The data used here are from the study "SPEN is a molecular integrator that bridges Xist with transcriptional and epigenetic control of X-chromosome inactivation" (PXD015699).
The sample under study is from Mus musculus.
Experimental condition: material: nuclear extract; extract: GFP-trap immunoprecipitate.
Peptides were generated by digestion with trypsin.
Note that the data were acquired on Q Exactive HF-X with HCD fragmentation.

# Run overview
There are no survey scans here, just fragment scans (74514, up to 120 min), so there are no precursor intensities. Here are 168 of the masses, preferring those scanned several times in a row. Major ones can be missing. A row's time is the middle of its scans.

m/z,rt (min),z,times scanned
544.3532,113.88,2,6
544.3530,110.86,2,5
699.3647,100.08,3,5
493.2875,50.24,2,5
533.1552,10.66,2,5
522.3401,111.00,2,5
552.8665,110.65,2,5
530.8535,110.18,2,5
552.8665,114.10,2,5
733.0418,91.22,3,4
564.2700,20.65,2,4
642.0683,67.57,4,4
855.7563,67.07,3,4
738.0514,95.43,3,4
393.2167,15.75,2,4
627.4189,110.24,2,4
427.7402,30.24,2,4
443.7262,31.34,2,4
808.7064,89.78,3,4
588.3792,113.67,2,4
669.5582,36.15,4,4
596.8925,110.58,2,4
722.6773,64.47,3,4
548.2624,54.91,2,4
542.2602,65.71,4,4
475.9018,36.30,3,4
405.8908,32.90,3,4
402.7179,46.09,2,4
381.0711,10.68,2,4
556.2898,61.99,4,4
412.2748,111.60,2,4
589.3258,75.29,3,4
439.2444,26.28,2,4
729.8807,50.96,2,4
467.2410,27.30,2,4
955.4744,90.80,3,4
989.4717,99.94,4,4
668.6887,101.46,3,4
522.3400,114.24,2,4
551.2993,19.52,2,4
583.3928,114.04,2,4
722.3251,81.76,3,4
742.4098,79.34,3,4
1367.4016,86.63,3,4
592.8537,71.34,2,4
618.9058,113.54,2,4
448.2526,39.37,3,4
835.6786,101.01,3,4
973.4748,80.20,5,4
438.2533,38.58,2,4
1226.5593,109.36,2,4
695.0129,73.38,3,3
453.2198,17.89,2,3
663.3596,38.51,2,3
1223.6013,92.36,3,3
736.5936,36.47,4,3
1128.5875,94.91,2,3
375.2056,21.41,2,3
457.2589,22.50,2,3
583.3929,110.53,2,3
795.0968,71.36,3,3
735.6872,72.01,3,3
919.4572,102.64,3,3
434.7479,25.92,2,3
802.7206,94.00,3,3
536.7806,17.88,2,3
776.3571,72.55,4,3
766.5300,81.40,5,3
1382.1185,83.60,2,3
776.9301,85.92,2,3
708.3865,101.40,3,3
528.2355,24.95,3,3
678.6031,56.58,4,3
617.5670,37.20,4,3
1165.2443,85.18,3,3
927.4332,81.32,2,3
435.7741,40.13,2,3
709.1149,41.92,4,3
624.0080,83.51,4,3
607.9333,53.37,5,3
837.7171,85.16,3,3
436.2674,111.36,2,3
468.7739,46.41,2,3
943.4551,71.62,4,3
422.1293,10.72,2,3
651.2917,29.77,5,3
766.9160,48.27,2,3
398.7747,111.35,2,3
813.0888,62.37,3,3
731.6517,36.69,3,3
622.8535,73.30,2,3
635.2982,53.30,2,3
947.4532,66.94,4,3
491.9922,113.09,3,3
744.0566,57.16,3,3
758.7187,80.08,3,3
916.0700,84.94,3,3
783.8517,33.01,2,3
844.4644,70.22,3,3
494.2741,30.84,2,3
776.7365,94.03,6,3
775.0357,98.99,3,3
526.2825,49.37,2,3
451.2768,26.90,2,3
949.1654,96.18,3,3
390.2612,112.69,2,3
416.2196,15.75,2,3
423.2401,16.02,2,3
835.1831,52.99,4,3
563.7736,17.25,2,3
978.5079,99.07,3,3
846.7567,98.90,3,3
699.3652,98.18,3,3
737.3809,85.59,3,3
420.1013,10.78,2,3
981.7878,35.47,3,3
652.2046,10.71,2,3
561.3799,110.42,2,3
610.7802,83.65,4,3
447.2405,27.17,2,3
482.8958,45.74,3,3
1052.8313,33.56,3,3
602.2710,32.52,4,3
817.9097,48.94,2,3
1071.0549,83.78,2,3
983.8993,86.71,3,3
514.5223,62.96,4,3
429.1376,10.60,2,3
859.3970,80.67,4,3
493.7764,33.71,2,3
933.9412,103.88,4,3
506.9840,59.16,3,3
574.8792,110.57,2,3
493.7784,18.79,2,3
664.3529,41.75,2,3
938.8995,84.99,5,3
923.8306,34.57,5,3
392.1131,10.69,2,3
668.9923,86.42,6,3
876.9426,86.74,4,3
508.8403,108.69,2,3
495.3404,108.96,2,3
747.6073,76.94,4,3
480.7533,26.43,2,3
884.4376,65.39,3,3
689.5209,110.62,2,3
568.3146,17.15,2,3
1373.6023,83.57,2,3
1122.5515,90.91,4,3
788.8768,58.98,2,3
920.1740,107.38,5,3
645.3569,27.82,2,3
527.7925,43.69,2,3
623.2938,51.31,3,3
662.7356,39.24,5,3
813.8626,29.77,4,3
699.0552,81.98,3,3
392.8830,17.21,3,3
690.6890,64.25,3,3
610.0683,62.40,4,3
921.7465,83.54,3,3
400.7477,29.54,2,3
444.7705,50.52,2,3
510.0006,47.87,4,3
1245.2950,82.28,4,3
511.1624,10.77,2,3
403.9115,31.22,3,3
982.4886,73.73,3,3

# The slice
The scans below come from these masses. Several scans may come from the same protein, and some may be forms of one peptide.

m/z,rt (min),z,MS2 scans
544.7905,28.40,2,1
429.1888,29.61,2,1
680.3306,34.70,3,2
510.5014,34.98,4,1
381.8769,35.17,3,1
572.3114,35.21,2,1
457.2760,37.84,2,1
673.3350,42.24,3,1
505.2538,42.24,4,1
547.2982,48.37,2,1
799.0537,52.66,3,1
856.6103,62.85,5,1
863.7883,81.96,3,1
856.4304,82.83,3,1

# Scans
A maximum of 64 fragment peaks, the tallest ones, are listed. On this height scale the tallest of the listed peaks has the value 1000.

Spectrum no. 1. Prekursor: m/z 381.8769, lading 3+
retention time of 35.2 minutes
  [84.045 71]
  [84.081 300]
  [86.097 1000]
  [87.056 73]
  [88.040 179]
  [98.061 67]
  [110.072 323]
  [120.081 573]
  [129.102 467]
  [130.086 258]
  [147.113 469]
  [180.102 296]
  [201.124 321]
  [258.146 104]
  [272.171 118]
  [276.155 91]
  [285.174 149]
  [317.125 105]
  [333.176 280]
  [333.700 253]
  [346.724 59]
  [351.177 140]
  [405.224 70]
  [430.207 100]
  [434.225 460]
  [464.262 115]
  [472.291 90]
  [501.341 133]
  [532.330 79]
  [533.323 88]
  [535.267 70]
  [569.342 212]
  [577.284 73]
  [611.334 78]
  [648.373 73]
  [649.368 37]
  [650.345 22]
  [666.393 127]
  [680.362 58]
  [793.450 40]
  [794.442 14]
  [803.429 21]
Fragment annotation:
84.05 imm E-18
84.08 imm K-17
86.10 imm L/I
87.06 a(1)
110.07 imm H
120.08 imm F
129.10 y(1)-18
130.09 y(1)-17
147.11 y(1)
201.12 int VT
258.15 y(2)-18
276.16 y(2)
333.18 y(3)
351.18 b(3)
434.23 y(4)
464.26 b(4)
611.33 b(5)
680.36 y(6)
793.45 y(7)
Call: NVHLFVTGEK (confidence 99%)
From: U3 small nucleolar RNA-associated protein 25 homolog (Utp25, Q8BTT6)

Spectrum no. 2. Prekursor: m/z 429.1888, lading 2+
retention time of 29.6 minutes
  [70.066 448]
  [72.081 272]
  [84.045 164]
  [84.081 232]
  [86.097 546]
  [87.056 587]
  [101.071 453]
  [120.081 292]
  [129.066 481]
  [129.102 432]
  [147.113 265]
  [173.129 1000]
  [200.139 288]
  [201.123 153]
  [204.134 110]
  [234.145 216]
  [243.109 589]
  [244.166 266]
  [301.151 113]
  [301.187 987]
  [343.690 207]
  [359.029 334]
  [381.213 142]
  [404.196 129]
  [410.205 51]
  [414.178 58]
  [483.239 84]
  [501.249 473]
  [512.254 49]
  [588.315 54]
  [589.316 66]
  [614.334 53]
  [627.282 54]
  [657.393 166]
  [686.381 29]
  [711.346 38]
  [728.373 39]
Fragment annotation:
84.05 imm E-18
84.08 imm K-17
120.08 imm F
129.10 y(1)-18
147.11 y(1)
234.15 y(2)
381.21 y(3)
512.25 y(4)
627.28 y(5)
Call: ETDMFSK (confidence 90%)
From: Retroelement silencing factor 1 (Resf1, Q5DTW7)

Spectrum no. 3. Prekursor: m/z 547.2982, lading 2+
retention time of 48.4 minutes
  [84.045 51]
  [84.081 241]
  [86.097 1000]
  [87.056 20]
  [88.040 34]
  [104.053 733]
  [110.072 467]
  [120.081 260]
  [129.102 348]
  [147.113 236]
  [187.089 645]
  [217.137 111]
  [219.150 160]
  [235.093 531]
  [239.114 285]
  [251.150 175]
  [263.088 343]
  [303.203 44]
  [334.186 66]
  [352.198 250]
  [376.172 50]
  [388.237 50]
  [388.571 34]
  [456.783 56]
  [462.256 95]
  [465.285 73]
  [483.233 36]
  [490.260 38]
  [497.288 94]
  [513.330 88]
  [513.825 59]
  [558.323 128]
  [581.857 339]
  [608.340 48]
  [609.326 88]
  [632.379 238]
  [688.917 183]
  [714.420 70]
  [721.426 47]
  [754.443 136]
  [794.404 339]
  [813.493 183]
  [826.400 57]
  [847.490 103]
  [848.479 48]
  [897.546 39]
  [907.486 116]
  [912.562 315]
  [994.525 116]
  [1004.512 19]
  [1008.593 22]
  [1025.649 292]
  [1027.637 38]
Fragment annotation:
84.05 imm E-18
84.08 imm K-17
86.10 imm L/I
120.08 imm F
129.10 y(1)-18
147.11 y(1)
462.26 y(4)
609.33 y(5)
794.40 y(7)
907.49 y(8)
994.53 y(9)
Call: VSIGQFSEVK (confidence 99%)
From: Retroelement silencing factor 1 (Resf1, Q5DTW7)
Further peaks fit a co-eluting peptide: MMLTHLVVRPGLGSK (3+), giving b(2) 263.09, b(3) 376.17, y(6) 558.32, y(8) 813.49, y(9) 912.56, y(10) 1025.65

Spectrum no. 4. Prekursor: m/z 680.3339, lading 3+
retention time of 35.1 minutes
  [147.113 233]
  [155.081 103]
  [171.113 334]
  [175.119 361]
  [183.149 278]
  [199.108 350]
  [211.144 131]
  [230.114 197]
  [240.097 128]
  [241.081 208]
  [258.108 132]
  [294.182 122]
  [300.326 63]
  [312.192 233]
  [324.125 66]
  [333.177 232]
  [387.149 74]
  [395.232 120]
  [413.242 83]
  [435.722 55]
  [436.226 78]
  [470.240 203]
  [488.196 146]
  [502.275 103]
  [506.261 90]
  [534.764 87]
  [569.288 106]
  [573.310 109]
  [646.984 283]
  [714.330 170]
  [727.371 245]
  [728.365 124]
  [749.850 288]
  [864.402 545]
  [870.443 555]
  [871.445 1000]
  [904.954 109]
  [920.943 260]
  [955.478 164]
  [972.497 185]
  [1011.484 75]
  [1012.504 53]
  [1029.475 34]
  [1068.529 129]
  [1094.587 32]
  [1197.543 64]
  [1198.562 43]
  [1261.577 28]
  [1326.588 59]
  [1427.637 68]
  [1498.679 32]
Fragment annotation:
147.11 y(1)
171.11 a(2)
183.15 int PL-28
199.11 b(2)
211.14 int PL
230.11 int TQ
294.18 b(3)-18
312.19 b(3)
333.18 y(3)
395.23 b(4)-18
413.24 b(4)
470.24 y(4)
506.26 y(9)^2
534.76 y(10)^2
714.33 y(13)^2
727.37 y(7)
749.85 y(14)^2
864.40 y(16)^2
920.94 y(17)^2
1068.53 y(10)
1427.64 y(13)
1498.68 y(14)
Call: TPLTQATEEGHFSAVHGEK (confidence 99%)
From: Retroelement silencing factor 1 (Resf1, Q5DTW7)

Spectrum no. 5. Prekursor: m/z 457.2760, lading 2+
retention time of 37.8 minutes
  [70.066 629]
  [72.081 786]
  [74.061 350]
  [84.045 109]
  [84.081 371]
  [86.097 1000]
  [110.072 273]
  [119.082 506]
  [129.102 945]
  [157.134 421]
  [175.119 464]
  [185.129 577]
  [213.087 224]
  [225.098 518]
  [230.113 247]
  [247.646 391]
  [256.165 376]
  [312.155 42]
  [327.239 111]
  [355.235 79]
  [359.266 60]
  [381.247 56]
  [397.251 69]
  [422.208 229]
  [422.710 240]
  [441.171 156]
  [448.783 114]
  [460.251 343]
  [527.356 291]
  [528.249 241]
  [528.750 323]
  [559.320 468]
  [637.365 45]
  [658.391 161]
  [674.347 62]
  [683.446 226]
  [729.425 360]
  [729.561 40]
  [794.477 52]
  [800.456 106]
Fragment annotation:
72.08 imm V
84.05 imm E-18
86.10 imm L/I
157.13 a(2)
175.12 y(1)
185.13 b(2)
256.17 b(3)
327.24 a(4)
355.24 b(4)
460.25 y(4)
559.32 y(5)
658.39 y(6)
729.43 y(7)
800.46 y(8)
Call: LAAVVGVER (confidence 99%)
From: U3 small nucleolar RNA-associated protein 25 homolog (Utp25, Q8BTT6)

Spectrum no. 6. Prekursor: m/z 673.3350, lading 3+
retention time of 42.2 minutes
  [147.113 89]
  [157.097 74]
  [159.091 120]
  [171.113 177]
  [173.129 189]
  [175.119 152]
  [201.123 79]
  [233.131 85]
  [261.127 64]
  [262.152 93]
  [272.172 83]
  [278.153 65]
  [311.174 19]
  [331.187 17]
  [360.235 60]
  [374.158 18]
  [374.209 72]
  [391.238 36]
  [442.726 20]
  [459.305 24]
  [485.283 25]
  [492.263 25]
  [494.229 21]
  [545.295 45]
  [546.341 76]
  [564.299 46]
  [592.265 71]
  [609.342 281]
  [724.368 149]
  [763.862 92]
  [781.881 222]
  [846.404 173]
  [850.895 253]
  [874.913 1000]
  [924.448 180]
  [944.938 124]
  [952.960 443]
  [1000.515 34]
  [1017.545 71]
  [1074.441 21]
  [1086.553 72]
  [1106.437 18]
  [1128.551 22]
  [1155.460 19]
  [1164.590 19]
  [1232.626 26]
Fragment annotation:
147.11 y(1)
157.10 int GV
171.11 b(2)
391.24 y(7)-18^2
609.34 y(10)^2
724.37 y(12)^2
781.88 y(13)^2
846.40 y(14)^2
874.91 y(15)^2
924.45 y(16)^2
952.96 y(17)^2
Call: LGVGEDDDFRDQGLTRPK (confidence 90%)
From: U3 small nucleolar RNA-associated protein 25 homolog (Utp25, Q8BTT6)

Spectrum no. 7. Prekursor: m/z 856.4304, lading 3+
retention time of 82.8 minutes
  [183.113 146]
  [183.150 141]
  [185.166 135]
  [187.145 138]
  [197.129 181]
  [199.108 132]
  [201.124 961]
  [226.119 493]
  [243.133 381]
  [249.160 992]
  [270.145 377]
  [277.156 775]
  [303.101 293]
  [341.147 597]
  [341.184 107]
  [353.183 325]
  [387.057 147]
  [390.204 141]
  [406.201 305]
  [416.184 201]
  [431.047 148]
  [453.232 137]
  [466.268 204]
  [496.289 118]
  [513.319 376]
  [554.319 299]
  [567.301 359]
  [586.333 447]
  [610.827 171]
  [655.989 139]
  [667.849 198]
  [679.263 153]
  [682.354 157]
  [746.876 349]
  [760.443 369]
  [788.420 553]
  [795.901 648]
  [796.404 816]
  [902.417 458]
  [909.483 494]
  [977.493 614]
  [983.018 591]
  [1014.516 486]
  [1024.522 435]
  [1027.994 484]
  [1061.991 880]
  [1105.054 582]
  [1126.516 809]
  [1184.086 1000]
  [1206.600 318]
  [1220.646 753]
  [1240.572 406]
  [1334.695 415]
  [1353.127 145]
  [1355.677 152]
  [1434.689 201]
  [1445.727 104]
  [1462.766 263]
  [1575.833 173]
Fragment annotation:
183.11 b(2)-18
201.12 b(2)
270.15 b(3)-18
341.18 b(4)-18
390.20 int FEI
453.23 y(3)
610.83 y(10)^2
667.85 y(11)^2
788.42 y(13)^2
909.48 y(15)^2
983.02 y(16)^2
1024.52 y(8)
1105.05 y(18)^2
1184.09 y(20)^2
1220.65 y(10)
1334.70 y(11)
1445.73 y(12)-17
1575.83 y(13)
Call: SLSADEFEILQNPVKESNIMFR (confidence 90%)
From: Retroelement silencing factor 1 (Resf1, Q5DTW7)

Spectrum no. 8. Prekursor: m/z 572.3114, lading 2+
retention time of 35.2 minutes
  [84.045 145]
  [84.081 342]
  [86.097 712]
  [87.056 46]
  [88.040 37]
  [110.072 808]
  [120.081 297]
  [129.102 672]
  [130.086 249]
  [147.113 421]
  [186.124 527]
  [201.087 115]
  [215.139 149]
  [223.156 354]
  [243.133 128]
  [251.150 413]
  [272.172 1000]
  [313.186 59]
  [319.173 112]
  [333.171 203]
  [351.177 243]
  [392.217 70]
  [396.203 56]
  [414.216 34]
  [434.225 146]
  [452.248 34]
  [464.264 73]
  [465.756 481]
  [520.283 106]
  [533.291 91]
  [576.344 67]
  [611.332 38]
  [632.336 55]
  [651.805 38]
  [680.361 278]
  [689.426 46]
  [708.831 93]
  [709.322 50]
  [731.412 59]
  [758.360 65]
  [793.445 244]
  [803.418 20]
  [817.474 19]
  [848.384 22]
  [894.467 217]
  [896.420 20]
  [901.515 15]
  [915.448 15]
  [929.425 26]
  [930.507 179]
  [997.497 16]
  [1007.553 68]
The same neutral mass as scan 1, in a different charge state and at about the same time. The peaks in common include that scan's b(3), b(4), b(5), y(1), y(4), y(6) and y(7).
Fragment annotation:
84.05 imm E-18
84.08 imm K-17
86.10 imm L/I
87.06 a(1)
110.07 imm H
120.08 imm F
129.10 y(1)-18
130.09 y(1)-17
147.11 y(1)
186.12 a(2)
351.18 b(3)
434.23 y(4)
464.26 b(4)
465.76 y(8)^2
533.29 y(5)
611.33 b(5)
680.36 y(6)
793.45 y(7)
930.51 y(8)
997.50 b(9)
Call: NVHLFVTGEK (confidence 99%)
From: U3 small nucleolar RNA-associated protein 25 homolog (Utp25, Q8BTT6)
Further peaks fit a co-eluting peptide: HLYVVVDGSR (2+), giving b(2) 251.15, y(3) 319.17, b(3) 414.22, y(6) 632.34, y(8) 894.47, y(9) 1007.55

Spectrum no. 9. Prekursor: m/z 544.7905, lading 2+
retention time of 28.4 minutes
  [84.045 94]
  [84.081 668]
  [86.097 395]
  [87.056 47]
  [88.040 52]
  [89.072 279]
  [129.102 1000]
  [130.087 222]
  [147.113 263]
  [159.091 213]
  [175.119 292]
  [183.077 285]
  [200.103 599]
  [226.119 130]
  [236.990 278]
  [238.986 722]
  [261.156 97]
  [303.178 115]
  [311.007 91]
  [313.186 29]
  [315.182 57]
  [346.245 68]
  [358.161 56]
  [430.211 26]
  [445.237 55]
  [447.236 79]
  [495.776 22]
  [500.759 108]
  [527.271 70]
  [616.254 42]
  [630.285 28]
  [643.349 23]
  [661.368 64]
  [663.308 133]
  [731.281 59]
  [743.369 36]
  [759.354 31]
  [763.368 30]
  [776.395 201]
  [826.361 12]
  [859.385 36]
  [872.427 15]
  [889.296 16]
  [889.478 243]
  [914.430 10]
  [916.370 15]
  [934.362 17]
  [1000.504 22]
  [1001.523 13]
Fragment annotation:
84.05 imm E-18
84.08 imm K-17
86.10 imm L/I
88.04 imm D
129.10 y(1)-18
130.09 y(1)-17
147.11 y(1)
159.09 imm W
183.08 b(2)-17
200.10 b(2)
313.19 b(3)
346.25 y(3)
358.16 int LDE
500.76 y(8)-17^2
661.37 y(5)
776.40 y(6)
889.48 y(7)
1000.50 y(8)-17
Call: AQLDEWKAK (confidence 99%)
From: RNA-binding protein 25 (Rbm25, B2RY56)

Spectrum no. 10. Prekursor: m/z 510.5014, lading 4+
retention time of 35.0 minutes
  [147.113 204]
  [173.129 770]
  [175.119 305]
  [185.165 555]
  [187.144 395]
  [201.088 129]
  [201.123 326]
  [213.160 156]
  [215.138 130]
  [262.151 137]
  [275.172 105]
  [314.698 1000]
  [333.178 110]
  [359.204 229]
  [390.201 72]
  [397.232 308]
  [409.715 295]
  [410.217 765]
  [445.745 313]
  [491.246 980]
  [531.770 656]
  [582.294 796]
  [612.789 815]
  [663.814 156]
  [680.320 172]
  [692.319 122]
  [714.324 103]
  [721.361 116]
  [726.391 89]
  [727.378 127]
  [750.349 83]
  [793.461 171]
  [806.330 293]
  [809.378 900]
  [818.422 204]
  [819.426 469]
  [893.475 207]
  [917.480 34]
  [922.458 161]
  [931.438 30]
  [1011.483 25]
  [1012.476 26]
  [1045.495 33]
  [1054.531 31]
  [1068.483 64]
The same neutral mass as scan 4, in a different charge state and at about the same time. Shared peaks include that scan's y(1), y(3), y(7) and y(13)^2.
Fragment annotation:
147.11 y(1)
333.18 y(3)
663.81 y(12)^2
714.32 y(13)^2
727.38 y(7)
1011.48 y(9)
Call: TPLTQATEEGHFSAVHGEK (confidence 90%)
From: Retroelement silencing factor 1 (Resf1, Q5DTW7)

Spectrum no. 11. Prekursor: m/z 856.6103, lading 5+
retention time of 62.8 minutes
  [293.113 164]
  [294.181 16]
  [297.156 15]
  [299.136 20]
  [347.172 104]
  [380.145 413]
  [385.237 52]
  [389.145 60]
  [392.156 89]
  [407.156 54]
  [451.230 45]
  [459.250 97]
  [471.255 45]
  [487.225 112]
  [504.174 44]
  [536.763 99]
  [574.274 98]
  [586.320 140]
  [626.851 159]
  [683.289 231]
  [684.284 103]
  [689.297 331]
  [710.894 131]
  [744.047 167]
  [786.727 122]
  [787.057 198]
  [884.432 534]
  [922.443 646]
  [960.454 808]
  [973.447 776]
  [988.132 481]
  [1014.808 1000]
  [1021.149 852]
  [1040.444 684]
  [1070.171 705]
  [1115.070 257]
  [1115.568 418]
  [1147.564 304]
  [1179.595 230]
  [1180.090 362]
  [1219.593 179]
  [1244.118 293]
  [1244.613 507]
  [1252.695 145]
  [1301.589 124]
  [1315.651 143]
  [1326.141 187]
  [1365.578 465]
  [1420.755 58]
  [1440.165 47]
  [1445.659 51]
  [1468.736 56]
Fragment annotation:
459.25 y(3)
471.26 b(4)-18
487.23 y(8)^2
536.76 y(9)^2
574.27 y(4)
689.30 y(5)
973.45 y(8)
1040.44 b(9)
1219.59 y(10)
1445.66 b(24)^2
Call: RFQGEYGSDPEERPPNLKRPEDYEAVFVGNIDDHFR (confidence 60%)
From: U3 small nucleolar RNA-associated protein 25 homolog (Utp25, Q8BTT6), if the peptide is right

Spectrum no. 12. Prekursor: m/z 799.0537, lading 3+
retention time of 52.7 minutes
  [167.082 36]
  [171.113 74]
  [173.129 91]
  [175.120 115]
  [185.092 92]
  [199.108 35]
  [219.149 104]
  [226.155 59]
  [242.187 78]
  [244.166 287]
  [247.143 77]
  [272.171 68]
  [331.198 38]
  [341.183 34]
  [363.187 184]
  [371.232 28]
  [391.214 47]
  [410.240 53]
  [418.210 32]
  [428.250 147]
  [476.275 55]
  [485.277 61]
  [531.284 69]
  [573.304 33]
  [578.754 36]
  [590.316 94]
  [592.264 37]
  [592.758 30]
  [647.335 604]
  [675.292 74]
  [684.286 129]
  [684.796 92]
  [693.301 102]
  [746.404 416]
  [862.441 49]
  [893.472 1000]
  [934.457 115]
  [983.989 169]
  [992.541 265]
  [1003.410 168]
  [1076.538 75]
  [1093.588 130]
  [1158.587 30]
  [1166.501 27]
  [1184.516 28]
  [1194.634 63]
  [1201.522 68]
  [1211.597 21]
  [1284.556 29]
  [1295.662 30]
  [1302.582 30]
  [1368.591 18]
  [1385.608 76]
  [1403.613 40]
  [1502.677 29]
Fragment annotation:
171.11 int PT-28
199.11 int PT
219.15 int VF-28
242.19 b(2)
247.14 int VF
363.19 y(3)
371.23 b(3)
418.21 int FVGN
476.28 y(4)
485.28 b(4)
590.32 y(5)
592.26 b(11)-18^2
647.34 y(6)
693.30 b(13)-18^2
746.40 y(7)
893.47 y(8)
992.54 y(9)
1003.41 b(9)
1093.59 y(10)
1194.63 y(11)
1201.52 b(11)
1284.56 b(12)-18
1385.61 b(13)-18
1403.61 b(13)
1502.68 b(14)
Call: LKENDENCGPTTTVFVGNISEK (confidence 99%)
From: RNA-binding protein 25 (Rbm25, B2RY56)

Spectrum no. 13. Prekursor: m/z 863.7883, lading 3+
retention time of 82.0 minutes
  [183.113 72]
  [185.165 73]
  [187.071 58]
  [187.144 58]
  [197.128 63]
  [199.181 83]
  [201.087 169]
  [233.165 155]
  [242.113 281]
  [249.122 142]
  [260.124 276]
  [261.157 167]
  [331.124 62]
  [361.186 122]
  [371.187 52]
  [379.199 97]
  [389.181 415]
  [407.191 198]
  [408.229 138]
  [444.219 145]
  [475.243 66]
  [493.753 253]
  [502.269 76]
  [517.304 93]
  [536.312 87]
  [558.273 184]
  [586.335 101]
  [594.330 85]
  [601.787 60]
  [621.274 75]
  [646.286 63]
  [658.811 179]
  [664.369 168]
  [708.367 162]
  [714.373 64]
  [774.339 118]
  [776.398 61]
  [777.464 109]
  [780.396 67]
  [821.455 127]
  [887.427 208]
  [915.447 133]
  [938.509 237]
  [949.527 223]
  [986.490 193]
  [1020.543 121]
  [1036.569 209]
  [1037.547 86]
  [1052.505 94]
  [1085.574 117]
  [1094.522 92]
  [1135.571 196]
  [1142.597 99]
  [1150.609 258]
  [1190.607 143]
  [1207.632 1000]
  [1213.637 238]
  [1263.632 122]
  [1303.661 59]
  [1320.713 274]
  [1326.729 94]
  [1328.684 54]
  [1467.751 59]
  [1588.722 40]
Fragment annotation:
261.16 y(2)
361.19 int VFN
408.23 y(3)
502.27 y(9)-17^2
594.33 y(5)
708.37 y(6)
776.40 b(13)-18^2
821.46 y(7)
938.51 b(7)
949.53 y(8)
1020.54 y(9)
1085.57 b(8)
1135.57 y(10)
1142.60 b(9)
1213.64 b(10)
1263.63 y(11)
1326.73 b(11)
Call: YYRQTLLFGALQDAQINSVFNK (confidence 99%)
From: U3 small nucleolar RNA-associated protein 25 homolog (Utp25, Q8BTT6)

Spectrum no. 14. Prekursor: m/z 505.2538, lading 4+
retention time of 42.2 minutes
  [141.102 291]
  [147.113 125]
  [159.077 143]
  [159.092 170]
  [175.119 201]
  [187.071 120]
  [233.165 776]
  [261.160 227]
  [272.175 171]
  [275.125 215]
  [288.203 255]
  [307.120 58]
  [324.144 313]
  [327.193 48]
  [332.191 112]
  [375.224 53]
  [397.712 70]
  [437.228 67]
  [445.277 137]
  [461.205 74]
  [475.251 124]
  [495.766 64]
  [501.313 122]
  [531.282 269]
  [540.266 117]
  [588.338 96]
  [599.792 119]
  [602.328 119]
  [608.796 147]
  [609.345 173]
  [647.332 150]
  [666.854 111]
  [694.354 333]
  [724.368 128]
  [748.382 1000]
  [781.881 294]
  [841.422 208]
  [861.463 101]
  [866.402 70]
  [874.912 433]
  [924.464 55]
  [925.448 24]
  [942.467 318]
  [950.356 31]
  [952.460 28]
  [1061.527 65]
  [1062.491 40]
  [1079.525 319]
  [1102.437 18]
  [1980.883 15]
Same neutral mass as scan 6, in a different charge state and at about the same time. Recurring here: that scan's y(1), y(10)^2, y(12)^2, y(13)^2 and y(15)^2.
Fragment annotation:
147.11 y(1)
501.31 y(4)
609.35 y(10)^2
666.85 y(11)^2
724.37 y(12)^2
781.88 y(13)^2
866.40 y(15)-17^2
874.91 y(15)^2
Call: LGVGEDDDFRDQGLTRPK (confidence 90%)
From: U3 small nucleolar RNA-associated protein 25 homolog (Utp25, Q8BTT6)
Further peaks fit a co-eluting peptide: FLTSDLGQK (2+), giving b(2) 261.16, y(3) 332.19, y(4) 445.28, y(6) 647.33, y(7) 748.38, y(8) 861.46

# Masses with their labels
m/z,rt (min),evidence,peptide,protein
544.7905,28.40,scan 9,AQLDEWKAK,Rbm25
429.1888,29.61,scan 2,ETDMFSK,Resf1
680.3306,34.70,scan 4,TPLTQATEEGHFSAVHGEK,Resf1
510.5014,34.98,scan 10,TPLTQATEEGHFSAVHGEK,Resf1
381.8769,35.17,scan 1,NVHLFVTGEK,Utp25
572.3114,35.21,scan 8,NVHLFVTGEK,Utp25
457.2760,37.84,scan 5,LAAVVGVER,Utp25
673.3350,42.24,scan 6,LGVGEDDDFRDQGLTRPK,Utp25
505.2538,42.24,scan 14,LGVGEDDDFRDQGLTRPK,Utp25
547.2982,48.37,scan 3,VSIGQFSEVK,Resf1
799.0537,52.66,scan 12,LKENDENCGPTTTVFVGNISEK,Rbm25
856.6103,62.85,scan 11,RFQGEYGSDPEERPPNLKRPEDYEAVFVGNIDDHFR (uncertain),"Utp25, if the peptide is right"
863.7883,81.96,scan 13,YYRQTLLFGALQDAQINSVFNK,Utp25
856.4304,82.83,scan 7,SLSADEFEILQNPVKESNIMFR,Resf1

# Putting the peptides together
- Scans 1, 5, 6, 8, 13 and 14: 4 peptides of U3 small nucleolar RNA-associated protein 25 homolog (Utp25, Q8BTT6). These scans cover residues 353-370, 543-564, 745-753 and 763-772 of its 772 residues. Scan 11 may belong here too.
- Scans 2, 3, 4, 7 and 10: 4 peptides of Retroelement silencing factor 1 (Resf1, Q5DTW7). These scans cover residues 328-337, 792-798, 996-1014 and 1480-1501 of its 1521 residues.
- Scans 9 and 12: 2 peptides of RNA-binding protein 25 (Rbm25, B2RY56). These scans cover residues 76-97 and 167-175 of its 838 residues.